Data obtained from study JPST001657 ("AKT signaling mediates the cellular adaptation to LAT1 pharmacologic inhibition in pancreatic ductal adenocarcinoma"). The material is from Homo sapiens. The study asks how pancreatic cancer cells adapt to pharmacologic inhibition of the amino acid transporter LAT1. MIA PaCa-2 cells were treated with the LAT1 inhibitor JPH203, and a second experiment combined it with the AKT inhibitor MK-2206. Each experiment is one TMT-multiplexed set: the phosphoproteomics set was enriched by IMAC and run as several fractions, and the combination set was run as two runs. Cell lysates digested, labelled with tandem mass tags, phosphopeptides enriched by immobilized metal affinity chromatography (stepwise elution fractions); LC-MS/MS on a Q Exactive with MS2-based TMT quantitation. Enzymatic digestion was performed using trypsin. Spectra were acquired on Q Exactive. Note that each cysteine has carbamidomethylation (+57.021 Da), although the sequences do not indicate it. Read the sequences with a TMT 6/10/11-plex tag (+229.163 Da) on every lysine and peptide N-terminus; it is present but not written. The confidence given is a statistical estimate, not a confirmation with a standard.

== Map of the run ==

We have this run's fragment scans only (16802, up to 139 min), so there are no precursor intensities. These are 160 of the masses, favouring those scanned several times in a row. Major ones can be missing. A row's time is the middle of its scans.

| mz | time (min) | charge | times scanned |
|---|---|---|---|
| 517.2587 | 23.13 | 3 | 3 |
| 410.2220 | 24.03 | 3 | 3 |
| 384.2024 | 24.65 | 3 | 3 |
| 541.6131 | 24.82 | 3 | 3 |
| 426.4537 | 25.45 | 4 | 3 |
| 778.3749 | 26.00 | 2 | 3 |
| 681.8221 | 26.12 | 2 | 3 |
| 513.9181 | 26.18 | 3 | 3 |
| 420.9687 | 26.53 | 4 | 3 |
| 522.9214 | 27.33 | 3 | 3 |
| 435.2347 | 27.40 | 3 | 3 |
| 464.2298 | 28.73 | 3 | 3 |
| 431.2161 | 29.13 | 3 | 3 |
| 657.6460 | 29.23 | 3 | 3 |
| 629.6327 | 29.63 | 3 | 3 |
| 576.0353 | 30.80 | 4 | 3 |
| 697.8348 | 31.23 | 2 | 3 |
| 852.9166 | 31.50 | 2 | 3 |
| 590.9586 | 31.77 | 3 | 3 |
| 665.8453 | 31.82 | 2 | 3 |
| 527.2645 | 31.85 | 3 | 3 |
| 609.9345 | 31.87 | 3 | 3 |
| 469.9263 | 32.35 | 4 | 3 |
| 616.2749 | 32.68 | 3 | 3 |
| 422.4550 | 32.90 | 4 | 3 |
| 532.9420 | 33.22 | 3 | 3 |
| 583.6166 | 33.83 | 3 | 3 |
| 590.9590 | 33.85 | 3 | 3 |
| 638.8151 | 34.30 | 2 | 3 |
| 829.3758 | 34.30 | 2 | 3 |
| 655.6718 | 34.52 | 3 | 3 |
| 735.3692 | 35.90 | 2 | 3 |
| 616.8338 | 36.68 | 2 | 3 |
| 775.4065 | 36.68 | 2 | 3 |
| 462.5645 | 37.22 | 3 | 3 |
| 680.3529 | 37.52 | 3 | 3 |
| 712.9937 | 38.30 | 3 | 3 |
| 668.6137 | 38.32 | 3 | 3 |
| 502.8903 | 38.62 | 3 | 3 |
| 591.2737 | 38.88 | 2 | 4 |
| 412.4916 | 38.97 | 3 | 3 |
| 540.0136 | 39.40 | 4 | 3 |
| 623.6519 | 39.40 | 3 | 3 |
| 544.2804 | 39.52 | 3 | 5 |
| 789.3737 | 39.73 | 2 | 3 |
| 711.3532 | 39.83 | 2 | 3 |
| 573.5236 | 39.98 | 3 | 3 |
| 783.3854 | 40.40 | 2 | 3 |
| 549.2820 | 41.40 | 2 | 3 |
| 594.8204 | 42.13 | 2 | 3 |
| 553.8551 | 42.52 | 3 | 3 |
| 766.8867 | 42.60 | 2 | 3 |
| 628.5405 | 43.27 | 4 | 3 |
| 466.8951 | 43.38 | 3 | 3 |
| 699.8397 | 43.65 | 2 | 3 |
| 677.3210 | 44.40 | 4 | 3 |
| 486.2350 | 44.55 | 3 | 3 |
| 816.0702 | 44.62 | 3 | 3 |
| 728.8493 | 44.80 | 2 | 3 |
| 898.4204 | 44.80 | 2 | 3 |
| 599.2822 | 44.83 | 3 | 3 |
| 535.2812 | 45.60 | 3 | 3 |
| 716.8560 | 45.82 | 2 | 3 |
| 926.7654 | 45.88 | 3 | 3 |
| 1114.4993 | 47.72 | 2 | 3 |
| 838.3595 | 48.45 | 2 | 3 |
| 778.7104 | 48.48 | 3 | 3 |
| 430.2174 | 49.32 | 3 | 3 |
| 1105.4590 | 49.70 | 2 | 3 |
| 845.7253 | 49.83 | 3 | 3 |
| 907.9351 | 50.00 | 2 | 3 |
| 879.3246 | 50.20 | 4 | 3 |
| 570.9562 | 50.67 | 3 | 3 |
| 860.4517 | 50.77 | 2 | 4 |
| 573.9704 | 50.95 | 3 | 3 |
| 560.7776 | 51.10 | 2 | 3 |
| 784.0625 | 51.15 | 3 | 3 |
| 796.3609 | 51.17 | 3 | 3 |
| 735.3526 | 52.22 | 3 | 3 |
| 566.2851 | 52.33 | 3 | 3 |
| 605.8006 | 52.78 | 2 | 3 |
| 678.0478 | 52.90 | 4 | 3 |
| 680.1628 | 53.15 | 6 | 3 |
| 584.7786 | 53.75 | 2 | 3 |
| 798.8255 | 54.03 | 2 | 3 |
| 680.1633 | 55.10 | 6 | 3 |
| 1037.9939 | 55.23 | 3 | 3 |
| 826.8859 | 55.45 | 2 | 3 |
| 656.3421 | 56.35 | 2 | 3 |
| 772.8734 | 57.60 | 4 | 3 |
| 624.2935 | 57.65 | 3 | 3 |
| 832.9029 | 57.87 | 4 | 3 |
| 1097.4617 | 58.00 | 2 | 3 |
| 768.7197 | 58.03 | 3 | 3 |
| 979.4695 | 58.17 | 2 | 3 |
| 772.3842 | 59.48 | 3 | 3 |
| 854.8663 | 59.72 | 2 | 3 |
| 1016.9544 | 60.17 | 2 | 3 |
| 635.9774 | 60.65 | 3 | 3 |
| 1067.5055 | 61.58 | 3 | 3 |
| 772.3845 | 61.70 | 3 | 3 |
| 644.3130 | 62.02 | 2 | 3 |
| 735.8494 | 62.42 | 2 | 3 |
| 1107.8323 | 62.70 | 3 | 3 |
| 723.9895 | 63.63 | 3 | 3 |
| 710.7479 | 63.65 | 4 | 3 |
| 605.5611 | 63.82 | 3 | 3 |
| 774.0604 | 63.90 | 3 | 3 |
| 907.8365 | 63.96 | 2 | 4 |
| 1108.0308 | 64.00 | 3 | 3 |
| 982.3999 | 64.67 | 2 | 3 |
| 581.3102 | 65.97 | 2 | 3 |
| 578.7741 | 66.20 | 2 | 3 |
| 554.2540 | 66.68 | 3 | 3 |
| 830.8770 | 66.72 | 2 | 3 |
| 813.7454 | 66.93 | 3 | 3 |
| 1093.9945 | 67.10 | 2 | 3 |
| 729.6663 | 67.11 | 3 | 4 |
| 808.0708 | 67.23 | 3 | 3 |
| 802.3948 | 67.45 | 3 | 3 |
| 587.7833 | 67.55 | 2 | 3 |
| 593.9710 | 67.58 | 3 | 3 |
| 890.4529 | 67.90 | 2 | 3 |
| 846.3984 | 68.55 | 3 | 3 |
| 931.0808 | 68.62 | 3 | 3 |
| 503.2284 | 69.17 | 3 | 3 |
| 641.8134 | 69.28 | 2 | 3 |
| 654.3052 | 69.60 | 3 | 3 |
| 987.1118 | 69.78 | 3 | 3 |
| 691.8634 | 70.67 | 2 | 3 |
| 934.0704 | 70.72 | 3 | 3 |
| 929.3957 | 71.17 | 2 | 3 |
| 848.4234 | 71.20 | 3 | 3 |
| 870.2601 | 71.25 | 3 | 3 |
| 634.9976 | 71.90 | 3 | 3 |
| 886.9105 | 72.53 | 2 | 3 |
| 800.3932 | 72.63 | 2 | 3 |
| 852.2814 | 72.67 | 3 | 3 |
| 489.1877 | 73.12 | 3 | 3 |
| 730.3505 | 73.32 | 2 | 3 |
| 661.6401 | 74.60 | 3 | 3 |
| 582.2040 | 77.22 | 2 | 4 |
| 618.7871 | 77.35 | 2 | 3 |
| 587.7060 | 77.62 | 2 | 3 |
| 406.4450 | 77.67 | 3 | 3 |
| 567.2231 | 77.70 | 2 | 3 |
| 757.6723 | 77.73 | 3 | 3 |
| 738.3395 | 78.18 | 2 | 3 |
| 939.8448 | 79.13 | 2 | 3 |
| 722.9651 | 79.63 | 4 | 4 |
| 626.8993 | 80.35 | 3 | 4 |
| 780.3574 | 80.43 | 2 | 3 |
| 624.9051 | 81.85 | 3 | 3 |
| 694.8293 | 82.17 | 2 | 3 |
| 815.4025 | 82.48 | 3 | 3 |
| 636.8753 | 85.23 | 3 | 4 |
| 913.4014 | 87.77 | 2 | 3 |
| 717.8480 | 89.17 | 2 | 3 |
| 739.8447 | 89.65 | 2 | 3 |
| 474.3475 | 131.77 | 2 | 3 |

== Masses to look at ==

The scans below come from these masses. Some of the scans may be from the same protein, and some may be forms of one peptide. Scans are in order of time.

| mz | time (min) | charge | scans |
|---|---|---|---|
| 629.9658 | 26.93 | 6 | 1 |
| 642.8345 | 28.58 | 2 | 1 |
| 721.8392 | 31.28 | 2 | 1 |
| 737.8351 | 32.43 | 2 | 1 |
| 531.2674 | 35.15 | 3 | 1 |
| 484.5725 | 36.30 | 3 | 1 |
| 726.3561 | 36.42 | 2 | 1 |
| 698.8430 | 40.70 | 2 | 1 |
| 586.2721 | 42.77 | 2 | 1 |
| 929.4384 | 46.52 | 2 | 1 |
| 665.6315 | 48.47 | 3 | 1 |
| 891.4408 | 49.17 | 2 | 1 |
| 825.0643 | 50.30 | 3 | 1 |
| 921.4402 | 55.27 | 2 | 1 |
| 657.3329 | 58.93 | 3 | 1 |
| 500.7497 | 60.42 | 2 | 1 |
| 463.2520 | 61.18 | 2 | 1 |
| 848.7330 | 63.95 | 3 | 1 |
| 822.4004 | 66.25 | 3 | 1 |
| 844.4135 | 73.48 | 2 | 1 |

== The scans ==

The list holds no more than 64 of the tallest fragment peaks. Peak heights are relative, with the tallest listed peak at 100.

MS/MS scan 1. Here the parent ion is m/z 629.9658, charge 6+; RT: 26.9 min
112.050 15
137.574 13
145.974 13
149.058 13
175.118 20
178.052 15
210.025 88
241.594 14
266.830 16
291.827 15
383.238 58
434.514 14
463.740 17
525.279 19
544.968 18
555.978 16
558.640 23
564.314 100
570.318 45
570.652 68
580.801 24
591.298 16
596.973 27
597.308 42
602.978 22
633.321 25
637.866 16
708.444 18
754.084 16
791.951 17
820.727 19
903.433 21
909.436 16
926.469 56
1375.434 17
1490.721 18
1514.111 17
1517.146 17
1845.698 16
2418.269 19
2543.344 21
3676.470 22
Peak labels: none
Top hit: unassigned

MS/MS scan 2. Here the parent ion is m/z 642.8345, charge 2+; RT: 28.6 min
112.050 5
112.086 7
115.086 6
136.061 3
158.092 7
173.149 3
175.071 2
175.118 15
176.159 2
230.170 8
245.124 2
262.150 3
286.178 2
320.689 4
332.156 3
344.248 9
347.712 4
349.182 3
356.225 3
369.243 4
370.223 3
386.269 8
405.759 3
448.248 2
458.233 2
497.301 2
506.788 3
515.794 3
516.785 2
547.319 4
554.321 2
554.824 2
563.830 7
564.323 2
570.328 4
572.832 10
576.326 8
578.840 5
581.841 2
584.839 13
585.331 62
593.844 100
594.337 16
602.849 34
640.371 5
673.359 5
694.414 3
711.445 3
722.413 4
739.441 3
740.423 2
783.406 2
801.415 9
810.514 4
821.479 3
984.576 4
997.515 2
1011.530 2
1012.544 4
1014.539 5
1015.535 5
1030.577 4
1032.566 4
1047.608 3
Peak labels:
112.086: imm. R-NH3
158.092: y1-NH3+
175.118: y1+
230.170: tag ion
245.124: y2-NH3+
262.150: y2+
320.689: b4-H3PO4++
332.156: y3-NH3+
349.182: y3+
370.223: b5-H3PO4++
386.269: b1+
448.248: y4+
497.301: b2-NH3+
506.788: b8-H3PO4++
547.319: y5+
554.321: b3-NH3+
593.844: precursor-H3PO4++
640.371: b4-H3PO4+
673.359: y7-H3PO4+
739.441: b5-H3PO4+
801.415: y8-H3PO4+
Top hit: RQGS(ph)VVSSR
Estimated confidence: 0.99

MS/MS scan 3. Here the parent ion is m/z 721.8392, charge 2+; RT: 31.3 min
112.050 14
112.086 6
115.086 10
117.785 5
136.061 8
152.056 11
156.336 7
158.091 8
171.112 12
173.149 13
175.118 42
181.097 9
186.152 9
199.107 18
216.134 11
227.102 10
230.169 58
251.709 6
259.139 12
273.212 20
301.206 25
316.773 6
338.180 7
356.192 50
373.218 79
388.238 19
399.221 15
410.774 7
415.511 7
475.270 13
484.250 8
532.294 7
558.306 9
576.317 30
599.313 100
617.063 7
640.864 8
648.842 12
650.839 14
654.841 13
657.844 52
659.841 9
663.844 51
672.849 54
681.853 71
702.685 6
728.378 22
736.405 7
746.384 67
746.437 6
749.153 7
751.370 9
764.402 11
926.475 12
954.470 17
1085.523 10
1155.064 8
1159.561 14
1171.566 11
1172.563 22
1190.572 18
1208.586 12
Peak labels:
112.086: imm. R-NH3
158.091: y1-NH3+
171.112: int(PT-CO)
175.118: y1+
181.097: int(PT-H2O)
199.107: int(PT)
227.102: int(PE)
230.169: tag ion
259.139: y2-NH3+
273.212: a1+
301.206: b1+
356.192: y3-NH3+
373.218: y3+
388.238: b2+
475.270: b3+
484.250: y4-H2O+
558.306: b4-H2O+
576.317: b4+
599.313: y5+
672.849: precursor-H3PO4++
746.384: b6-H3PO4+
Top hit: ASSTST(ph)PEPTR
Estimated confidence: 0.80
Could also be: ASSTS(ph)TPEPTR (confidence 0.15)

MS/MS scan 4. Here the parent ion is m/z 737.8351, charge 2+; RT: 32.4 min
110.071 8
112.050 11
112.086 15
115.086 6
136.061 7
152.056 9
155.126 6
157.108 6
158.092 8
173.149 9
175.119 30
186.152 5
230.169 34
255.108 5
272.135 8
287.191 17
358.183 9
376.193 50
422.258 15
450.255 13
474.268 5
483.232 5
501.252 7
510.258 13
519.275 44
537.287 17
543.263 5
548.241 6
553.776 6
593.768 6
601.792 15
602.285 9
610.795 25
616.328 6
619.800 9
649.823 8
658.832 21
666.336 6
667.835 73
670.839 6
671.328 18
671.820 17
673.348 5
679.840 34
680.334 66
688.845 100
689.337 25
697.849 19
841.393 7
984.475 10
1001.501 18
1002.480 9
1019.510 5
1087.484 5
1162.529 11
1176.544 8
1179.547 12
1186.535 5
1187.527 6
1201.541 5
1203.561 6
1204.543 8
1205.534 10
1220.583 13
Peak labels:
112.086: imm. R-NH3
157.108: y1-H2O+
158.092: y1-NH3+
175.119: y1+
230.169: tag ion
272.135: y2-NH3+
287.191: b1+
358.183: y3-H2O+
376.193: y3+
422.258: a2+
450.255: b2+
483.232: int(PGRGD)
501.252: b8-H3PO4++
519.275: b3-H3PO4+
548.241: y5+
601.792: b10-H3PO4++
616.328: b4-H3PO4+
673.348: b5-H3PO4+
688.845: precursor-H3PO4++
841.393: y8-NH3+
1001.501: b8-H3PO4+
Top hit: GYS(ph)PGRGDSNR
Estimated confidence: 0.98

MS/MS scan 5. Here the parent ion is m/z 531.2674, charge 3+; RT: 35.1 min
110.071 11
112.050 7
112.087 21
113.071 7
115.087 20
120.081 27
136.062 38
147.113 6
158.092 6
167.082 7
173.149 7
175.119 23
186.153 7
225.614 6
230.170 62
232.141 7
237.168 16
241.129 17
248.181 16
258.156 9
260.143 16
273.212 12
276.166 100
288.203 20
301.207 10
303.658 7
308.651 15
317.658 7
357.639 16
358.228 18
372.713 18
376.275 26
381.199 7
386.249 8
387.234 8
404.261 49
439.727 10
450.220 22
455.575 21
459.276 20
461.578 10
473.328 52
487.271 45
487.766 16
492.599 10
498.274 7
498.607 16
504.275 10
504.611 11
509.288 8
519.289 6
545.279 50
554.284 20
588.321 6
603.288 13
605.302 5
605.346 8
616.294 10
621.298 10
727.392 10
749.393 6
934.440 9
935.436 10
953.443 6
Peak labels:
112.087: imm. R-NH3
158.092: y1-NH3+
175.119: y1+
230.170: tag ion
372.713: b5++
459.276: a3+
487.271: b3+
588.321: b4+
727.392: b5-NH3+
Top hit: GEATRQEESAER
Estimated confidence: 0.60

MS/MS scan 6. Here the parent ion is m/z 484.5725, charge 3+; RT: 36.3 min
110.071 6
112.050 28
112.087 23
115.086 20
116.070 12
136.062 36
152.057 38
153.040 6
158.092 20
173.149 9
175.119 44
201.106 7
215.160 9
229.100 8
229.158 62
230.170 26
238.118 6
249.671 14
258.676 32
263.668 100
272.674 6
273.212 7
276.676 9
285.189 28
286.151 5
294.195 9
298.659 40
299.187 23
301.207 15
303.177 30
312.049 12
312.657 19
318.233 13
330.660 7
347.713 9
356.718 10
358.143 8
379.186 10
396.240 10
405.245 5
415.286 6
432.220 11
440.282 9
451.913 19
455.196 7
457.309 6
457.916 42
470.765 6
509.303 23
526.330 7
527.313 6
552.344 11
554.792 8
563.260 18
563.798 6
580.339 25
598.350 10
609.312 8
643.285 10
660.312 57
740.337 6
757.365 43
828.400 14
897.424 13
Peak labels:
112.087: imm. R-NH3
158.092: y1-NH3+
175.119: y1+
201.106: int(PM-CO)
229.100: int(PM)
229.158: b2++
230.170: tag ion
263.668: b3-H3PO4++
273.212: a1+
286.151: y3-NH3+
299.187: b4-H3PO4++
301.207: b1+
303.177: y3+
312.657: b3++
330.660: y6++
347.713: b5-H3PO4++
358.143: int(PME)
379.186: y7++
396.240: b6-H3PO4++
432.220: y4+
440.282: b2-NH3+
451.913: precursor-H3PO4+++
455.196: int(PPME)
457.309: b2+
526.330: b3-H3PO4+
554.792: b9-H3PO4++
563.260: y5+
643.285: y6-NH3+
660.312: y6+
740.337: y7-NH3+
757.365: y7+
828.400: y8+
897.424: y9-H3PO4+
Top hit: ARS(ph)APPMEGAR
Estimated confidence: 0.99

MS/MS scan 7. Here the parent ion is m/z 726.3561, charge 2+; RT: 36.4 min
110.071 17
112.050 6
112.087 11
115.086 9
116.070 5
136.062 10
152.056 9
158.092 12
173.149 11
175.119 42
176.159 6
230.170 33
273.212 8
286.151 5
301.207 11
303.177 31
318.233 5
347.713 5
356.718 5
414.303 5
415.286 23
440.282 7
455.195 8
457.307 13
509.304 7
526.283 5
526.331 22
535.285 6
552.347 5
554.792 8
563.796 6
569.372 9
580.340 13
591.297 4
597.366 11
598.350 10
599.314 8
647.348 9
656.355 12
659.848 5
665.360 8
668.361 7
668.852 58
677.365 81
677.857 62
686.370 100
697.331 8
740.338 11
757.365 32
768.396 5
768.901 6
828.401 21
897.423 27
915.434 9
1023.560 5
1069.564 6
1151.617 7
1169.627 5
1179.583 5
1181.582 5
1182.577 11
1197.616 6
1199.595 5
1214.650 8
Same neutral mass as scan 6, at another charge and at about the same time. Shared peaks include scan 6's b1+, b2+, y1+, y3+, y7+ and y8+.
Peak labels:
112.087: imm. R-NH3
158.092: y1-NH3+
175.119: y1+
230.170: tag ion
273.212: a1+
286.151: y3-NH3+
301.207: b1+
303.177: y3+
347.713: b5-H3PO4++
440.282: b2-NH3+
455.195: int(PPME)
457.307: b2+
526.283: b8-H3PO4++
526.331: b3-H3PO4+
554.792: b9-H3PO4++
597.366: b4-H3PO4+
677.365: precursor-H3PO4++
740.338: y7-NH3+
757.365: y7+
828.401: y8+
897.423: y9-H3PO4+
Top hit: ARS(ph)APPMEGAR
Estimated confidence: 0.99

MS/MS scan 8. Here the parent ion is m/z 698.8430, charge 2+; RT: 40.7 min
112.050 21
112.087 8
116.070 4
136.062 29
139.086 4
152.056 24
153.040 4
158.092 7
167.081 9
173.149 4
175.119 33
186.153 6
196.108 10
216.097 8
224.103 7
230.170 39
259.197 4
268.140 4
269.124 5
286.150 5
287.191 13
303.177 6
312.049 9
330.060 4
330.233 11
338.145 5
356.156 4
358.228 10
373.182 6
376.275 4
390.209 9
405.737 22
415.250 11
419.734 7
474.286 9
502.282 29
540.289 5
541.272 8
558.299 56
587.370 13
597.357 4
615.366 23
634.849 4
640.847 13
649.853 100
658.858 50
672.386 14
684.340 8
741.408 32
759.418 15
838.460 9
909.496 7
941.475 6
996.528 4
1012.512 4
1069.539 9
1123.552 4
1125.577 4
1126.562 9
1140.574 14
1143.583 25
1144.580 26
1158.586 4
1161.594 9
Peak labels:
112.087: imm. R-NH3
158.092: y1-NH3+
175.119: y1+
216.097: int(SQ)
230.170: tag ion
259.197: a1+
286.150: y2-NH3+
287.191: b1+
303.177: y2+
330.233: a2+
358.228: b2+
373.182: y3-NH3+
390.209: y3+
415.250: b3+
474.286: a4+
502.282: b4+
540.289: y5-H2O+
541.272: y5-NH3+
558.299: y5+
587.370: a5+
597.357: b5-H2O+
615.366: b5+
649.853: precursor-H3PO4++
672.386: b6+
684.340: y7-H3PO4+
741.408: b7-H3PO4+
838.460: b8-H3PO4+
909.496: b9-H3PO4+
941.475: y10-H3PO4+
996.528: b10-H3PO4+
1012.512: y11-H3PO4+
Top hit: GAGSLGS(ph)PASQR
Estimated confidence: 0.99

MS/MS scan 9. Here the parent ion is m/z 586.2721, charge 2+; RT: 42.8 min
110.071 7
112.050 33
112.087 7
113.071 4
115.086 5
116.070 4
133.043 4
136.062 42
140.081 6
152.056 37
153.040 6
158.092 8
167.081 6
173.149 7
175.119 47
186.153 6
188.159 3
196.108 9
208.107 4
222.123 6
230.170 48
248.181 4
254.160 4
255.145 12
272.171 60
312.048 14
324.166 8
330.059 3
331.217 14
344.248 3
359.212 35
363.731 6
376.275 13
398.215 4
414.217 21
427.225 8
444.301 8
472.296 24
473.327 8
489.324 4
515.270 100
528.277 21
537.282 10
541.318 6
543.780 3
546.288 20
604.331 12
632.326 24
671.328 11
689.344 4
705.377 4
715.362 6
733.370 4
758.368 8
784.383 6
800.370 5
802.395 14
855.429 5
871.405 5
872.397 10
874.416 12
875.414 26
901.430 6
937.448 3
Peak labels:
112.087: imm. R-NH3
133.043: imm. C(cam)
158.092: y1-NH3+
175.119: y1+
230.170: tag ion
254.160: y2-H2O+
255.145: y2-NH3+
272.171: y2+
331.217: a1+
359.212: b1+
444.301: a2+
472.296: b2+
537.282: precursor-H3PO4++
604.331: a3+
632.326: b3+
705.377: a4+
715.362: b4-H2O+
733.370: b4+
802.395: b5-H3PO4+
Top hit: ELCTS(ph)PR
Estimated confidence: 0.99

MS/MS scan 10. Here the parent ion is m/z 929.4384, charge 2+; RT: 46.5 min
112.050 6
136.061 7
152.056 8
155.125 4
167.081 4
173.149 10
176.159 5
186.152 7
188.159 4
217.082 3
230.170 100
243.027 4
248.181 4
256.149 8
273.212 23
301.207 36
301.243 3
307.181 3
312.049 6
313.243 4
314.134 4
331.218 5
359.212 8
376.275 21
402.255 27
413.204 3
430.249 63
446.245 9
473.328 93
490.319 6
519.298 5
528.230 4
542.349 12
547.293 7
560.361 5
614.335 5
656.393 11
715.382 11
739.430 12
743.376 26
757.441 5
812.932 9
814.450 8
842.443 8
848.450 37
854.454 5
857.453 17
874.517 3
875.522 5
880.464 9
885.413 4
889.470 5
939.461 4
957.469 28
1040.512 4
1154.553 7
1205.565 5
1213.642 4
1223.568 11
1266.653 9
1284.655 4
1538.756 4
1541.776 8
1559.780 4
Peak labels:
217.082: int(SE)
230.170: tag ion
273.212: a1+
301.207: b1+
314.134: int(EPS)
376.275: y1+
402.255: a2+
413.204: int(PSEV)
430.249: b2+
473.328: y2+
528.230: int(PSEVD)
542.349: y3-H3PO4+
614.335: b4+
656.393: y4-H3PO4+
715.382: a5+
743.376: b5+
814.450: a6+
842.443: b6+
939.461: b7-H2O+
957.469: b7+
1040.512: b8-CH4SO+
1154.553: b9-CH4SO+
Top hit: AEPSEVDM(ox)NS(ph)PK
Estimated confidence: 0.99

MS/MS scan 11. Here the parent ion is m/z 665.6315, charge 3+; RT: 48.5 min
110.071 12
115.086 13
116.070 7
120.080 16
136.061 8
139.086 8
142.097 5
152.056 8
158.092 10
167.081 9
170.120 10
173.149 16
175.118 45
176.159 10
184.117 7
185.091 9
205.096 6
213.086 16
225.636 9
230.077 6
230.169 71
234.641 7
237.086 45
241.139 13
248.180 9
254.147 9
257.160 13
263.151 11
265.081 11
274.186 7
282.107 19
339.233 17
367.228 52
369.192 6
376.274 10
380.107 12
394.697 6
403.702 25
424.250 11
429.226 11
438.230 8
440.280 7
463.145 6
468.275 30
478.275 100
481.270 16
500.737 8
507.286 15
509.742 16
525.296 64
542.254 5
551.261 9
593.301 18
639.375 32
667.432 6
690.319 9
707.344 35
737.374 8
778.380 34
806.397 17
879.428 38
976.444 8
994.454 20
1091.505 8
Peak labels: none
Top hit: unassigned

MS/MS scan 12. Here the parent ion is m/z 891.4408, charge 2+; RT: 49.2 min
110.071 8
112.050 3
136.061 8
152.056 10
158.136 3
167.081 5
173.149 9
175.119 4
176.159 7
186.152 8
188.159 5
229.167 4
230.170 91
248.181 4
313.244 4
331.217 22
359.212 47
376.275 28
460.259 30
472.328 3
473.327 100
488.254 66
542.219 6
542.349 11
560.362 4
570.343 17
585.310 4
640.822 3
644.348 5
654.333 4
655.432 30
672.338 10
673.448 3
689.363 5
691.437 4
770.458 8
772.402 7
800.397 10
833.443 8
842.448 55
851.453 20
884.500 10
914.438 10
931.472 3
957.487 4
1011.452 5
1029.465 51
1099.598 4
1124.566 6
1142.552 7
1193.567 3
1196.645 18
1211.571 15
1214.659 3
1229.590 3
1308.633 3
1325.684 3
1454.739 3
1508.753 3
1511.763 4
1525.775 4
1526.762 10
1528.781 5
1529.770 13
Peak labels:
230.170: tag ion
331.217: a1+
359.212: b1+
376.275: y1+
460.259: a2+
473.327: y2+
488.254: b2+
542.219: int(PSQND)
542.349: y3-H3PO4+
585.310: b3+
644.348: a4+
654.333: b4-H2O+
655.432: y4-H3PO4+
672.338: b4+
770.458: y5-H3PO4+
772.402: a5+
800.397: b5+
842.448: precursor-H3PO4++
884.500: y6-H3PO4+
914.438: b6+
1011.452: b7-H2O+
1029.465: b7+
1099.598: y8-H3PO4+
1142.552: b8+
1196.645: y9-H3PO4+
1211.571: b9-H3PO4+
1308.633: b10-H3PO4+
1325.684: y10-H3PO4+
Top hit: EEPSQNDIS(ph)PK
Estimated confidence: 0.99

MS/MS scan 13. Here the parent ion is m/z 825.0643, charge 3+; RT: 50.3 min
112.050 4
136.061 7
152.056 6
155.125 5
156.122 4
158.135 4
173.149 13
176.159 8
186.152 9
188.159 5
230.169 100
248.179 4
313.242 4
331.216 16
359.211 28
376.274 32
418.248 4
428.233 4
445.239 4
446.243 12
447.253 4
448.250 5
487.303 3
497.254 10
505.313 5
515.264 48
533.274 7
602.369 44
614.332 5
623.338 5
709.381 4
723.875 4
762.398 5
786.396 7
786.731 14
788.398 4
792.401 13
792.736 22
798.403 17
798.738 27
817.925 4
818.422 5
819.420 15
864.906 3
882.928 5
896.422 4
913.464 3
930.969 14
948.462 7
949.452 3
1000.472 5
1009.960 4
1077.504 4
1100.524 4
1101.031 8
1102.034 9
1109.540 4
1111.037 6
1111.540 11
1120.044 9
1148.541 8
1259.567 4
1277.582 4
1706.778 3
Peak labels:
230.169: tag ion
331.216: a1+
359.211: b1+
376.274: y1+
418.248: a2+
428.233: b2-H2O+
446.243: b2+
487.303: y2-H2O+
505.313: y2+
515.264: b3-H3PO4+
602.369: y3+
614.332: b7-H3PO4++
762.398: y4+
792.401: precursor-H3PO4+++
792.736: precursor-H3PO4+++ M+1
817.925: y10++
818.422: y10++ M+1
819.420: y5+
930.969: y12++
948.462: y6+
1000.472: b14-H3PO4++
1077.504: y7+
1148.541: y8+
1259.567: y9-H2O+
1277.582: y9+
Top hit: ESS(ph)PEKEAEEGCPEK
Estimated confidence: 0.99

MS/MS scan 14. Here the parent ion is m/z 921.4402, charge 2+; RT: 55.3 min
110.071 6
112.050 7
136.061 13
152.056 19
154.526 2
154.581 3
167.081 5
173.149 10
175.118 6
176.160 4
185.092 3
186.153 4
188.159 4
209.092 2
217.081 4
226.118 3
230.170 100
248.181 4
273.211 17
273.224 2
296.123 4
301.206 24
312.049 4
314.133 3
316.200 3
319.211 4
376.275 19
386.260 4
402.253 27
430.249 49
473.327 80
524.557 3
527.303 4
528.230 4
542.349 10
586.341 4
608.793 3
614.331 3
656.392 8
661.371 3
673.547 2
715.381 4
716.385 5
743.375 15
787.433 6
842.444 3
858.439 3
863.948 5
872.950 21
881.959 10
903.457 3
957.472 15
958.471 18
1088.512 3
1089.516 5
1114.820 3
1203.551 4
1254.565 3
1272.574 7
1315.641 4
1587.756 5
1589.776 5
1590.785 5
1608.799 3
Relative to scan 10, the neutral mass is about 16.00 Da lighter. The peaks in common include that scan's b1+, b2+, b4+, b5+, b6+, b7+, y1+ and y2+.
Peak labels:
167.081: int(PS-H2O)
185.092: int(PS)
217.081: int(SE)
230.170: tag ion
273.211: a1+
296.123: int(EPS-H2O)
301.206: b1+
314.133: int(EPS)
376.275: y1+
402.253: a2+
430.249: b2+
473.327: y2+
527.303: b3+
528.230: int(PSEVD)
542.349: y3-H3PO4+
586.341: a4+
614.331: b4+
656.392: y4-H3PO4+
715.381: a5+
743.375: b5+
787.433: y5-H3PO4+
842.444: b6+
957.472: b7+
958.471: b7+ M+1
1088.512: b8+
Top hit: AEPSEVDMNS(ph)PK
Estimated confidence: 0.99

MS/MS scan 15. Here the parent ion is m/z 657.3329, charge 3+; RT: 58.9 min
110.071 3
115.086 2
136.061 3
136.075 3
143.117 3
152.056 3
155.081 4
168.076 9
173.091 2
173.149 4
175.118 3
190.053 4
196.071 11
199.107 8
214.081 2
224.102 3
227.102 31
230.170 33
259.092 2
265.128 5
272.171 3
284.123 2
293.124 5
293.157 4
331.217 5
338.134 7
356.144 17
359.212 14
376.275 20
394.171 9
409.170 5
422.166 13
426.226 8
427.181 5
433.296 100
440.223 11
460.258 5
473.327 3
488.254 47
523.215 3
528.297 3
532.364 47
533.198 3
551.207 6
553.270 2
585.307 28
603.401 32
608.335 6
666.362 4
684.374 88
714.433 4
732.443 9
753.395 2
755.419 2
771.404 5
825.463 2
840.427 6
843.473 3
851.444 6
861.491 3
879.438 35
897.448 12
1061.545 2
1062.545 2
Peak labels: none
Top hit: no reliable match

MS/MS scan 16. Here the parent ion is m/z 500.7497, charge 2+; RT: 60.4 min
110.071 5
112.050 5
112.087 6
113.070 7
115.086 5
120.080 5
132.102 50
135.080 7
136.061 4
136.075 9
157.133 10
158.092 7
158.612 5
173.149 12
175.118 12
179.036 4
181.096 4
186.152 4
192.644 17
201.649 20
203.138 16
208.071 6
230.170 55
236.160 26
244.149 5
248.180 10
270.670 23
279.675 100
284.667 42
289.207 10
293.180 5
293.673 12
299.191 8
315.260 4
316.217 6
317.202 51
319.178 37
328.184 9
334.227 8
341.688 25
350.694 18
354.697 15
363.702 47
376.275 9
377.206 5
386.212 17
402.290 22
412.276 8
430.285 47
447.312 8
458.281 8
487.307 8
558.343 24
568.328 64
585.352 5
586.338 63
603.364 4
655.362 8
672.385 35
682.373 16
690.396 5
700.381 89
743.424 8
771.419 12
Peak labels:
132.102: y1+
203.138: y2+
230.170: tag ion
289.207: a1+
317.202: b1+
402.290: a2+
412.276: b2-H2O+
430.285: b2+
586.338: b4-H3PO4+
700.381: b5-H3PO4+
771.419: b6-H3PO4+
Top hit: SISS(ph)NAL
Estimated confidence: 0.90
Could also be: SIS(ph)SNAL (confidence 0.10)

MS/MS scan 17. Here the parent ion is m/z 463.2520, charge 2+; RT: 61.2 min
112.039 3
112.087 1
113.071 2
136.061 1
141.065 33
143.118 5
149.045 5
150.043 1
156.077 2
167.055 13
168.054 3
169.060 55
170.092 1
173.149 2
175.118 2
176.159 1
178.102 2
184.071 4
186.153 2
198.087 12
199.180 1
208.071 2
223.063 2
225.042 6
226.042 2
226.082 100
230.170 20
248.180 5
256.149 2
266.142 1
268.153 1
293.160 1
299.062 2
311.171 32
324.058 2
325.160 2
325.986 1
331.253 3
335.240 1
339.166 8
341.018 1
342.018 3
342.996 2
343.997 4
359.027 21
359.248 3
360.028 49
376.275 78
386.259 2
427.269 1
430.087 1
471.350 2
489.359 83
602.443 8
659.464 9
Peak labels: none
Top hit: unassigned

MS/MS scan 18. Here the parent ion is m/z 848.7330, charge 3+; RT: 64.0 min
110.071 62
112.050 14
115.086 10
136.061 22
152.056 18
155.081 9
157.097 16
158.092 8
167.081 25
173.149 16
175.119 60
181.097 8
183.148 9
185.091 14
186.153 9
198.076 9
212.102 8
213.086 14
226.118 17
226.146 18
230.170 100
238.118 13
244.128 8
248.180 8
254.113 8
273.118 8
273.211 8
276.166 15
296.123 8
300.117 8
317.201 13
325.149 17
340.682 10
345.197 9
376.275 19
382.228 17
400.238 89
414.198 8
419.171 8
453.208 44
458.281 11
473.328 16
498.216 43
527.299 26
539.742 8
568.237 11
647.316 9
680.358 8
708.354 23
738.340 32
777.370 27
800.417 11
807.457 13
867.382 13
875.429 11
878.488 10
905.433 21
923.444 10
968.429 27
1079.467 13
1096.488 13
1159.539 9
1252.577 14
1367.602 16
Peak labels:
157.097: int(GV)
158.092: y1-NH3+
167.081: int(PS-H2O)
175.119: y1+
185.091: int(PS)
226.118: int(QP)
230.170: tag ion
273.118: y2-NH3+
317.201: b1+
400.238: b2-H3PO4+
453.208: y3+
498.216: b2+
539.742: y9-H2O++
568.237: y4+
680.358: a4+
708.354: b4+
738.340: y6+
777.370: b5-H2O+
867.382: y7+
905.433: b6-H2O+
923.444: b6+
968.429: y8+
1079.467: y9-NH3+
1096.488: y9+
1252.577: y11+
Top hit: ST(ph)PLSQPSANGVQTEGLDYDR
Estimated confidence: 0.98

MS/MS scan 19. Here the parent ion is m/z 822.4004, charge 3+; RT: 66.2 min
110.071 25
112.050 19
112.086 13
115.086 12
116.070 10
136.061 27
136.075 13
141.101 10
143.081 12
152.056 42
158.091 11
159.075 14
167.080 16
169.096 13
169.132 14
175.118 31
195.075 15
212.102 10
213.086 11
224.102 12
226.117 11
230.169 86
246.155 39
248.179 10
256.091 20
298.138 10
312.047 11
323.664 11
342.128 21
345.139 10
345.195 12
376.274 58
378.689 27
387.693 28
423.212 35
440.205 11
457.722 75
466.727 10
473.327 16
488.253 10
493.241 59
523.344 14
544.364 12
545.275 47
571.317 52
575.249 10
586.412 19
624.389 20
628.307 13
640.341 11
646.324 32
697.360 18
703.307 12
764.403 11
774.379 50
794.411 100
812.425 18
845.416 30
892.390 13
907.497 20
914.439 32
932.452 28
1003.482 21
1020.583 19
Peak labels:
112.086: imm. R-NH3
158.091: y1-NH3+
175.118: y1+
230.169: tag ion
246.155: y2+
345.139: int(DTQ)
545.275: b3+
571.317: y5+
628.307: b4-H2O+
640.341: y6-H3PO4+
646.324: b4+
697.360: y7-H3PO4+
774.379: b5+
794.411: y8-H3PO4+
845.416: b6+
892.390: y8+
907.497: y9-H3PO4+
914.439: b7-H2O+
932.452: b7+
1003.482: b8+
1020.583: y10-H3PO4+
Top hit: EADTQASAADSALLPGS(ph)PVEAR
Estimated confidence: 0.99

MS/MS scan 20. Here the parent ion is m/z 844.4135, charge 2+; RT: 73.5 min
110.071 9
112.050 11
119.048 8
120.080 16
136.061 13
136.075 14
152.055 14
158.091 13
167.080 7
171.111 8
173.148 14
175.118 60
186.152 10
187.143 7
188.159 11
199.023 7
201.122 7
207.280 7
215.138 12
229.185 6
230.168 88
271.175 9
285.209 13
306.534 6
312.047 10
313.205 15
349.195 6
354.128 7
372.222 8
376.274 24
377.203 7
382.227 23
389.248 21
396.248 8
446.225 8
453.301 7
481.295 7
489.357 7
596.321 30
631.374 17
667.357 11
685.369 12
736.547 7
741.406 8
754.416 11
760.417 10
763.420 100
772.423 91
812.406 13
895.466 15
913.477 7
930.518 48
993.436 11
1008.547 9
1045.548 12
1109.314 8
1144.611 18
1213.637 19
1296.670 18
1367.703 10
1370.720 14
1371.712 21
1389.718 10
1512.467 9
Peak labels:
158.091: y1-NH3+
175.118: y1+
230.168: tag ion
271.175: y2-NH3+
372.222: y3-NH3+
377.203: b1+
389.248: y3+
446.225: b2-H3PO4+
631.374: y5+
760.417: y6+
812.406: precursor-CH4SO++
930.518: y8+
993.436: b7-CH4SO+
1045.548: y9+
1144.611: y10+
1213.637: y11-H3PO4+
Top hit: M(ox)S(ph)VDAVEIETLR
Estimated confidence: 0.99

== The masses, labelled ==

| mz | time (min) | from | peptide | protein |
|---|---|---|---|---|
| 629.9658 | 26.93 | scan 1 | unassigned | - |
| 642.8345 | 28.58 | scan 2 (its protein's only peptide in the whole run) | RQGS(ph)VVSSR | FRMD8 (rests on one peptide) |
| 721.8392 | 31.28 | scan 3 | ASSTST(ph)PEPTR (site uncertain) | ENAH |
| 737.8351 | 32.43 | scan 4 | GYS(ph)PGRGDSNR | BCLAF3 |
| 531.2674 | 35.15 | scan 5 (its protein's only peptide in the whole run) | GEATRQEESAER (uncertain) | EEFSEC, if the peptide is right (rests on one peptide) |
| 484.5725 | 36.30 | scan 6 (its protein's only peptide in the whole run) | ARS(ph)APPMEGAR | PTOV1 (rests on one peptide) |
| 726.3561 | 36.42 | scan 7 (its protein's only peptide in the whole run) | ARS(ph)APPMEGAR | PTOV1 (rests on one peptide) |
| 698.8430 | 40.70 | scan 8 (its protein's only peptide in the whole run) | GAGSLGS(ph)PASQR | LIMK1 (rests on one peptide) |
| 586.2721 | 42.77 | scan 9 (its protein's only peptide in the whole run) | ELCTS(ph)PR | CDR2L (rests on one peptide) |
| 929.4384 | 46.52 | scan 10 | AEPSEVDM(ox)NS(ph)PK | DDX21 |
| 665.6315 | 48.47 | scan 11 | unassigned | - |
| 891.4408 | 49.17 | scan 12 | EEPSQNDIS(ph)PK | DDX21 |
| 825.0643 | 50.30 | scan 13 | ESS(ph)PEKEAEEGCPEK | HTATSF1 |
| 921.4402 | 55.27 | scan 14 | AEPSEVDMNS(ph)PK | DDX21 |
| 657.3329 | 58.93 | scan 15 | unassigned | - |
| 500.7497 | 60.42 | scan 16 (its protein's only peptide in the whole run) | SISS(ph)NAL (site uncertain) | MTMR14 (rests on one peptide) |
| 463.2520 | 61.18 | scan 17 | unassigned | - |
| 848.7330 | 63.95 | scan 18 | ST(ph)PLSQPSANGVQTEGLDYDR | ENAH |
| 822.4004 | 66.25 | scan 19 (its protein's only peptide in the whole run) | EADTQASAADSALLPGS(ph)PVEAR | ZNF862 (rests on one peptide) |
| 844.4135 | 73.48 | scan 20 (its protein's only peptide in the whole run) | M(ox)S(ph)VDAVEIETLR | GTF2I (rests on one peptide) |

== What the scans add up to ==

- Scans 3 and 18: 2 peptides of Protein enabled homolog (ENAH, Q8N8S7). These scans cover residues 484-494 and 537-557 of its 591 residues.
- Scans 10, 12 and 14: 2 peptides of Nucleolar RNA helicase 2 (DDX21, Q9NR30). These scans cover residues 62-73 and 81-91 of its 783 residues.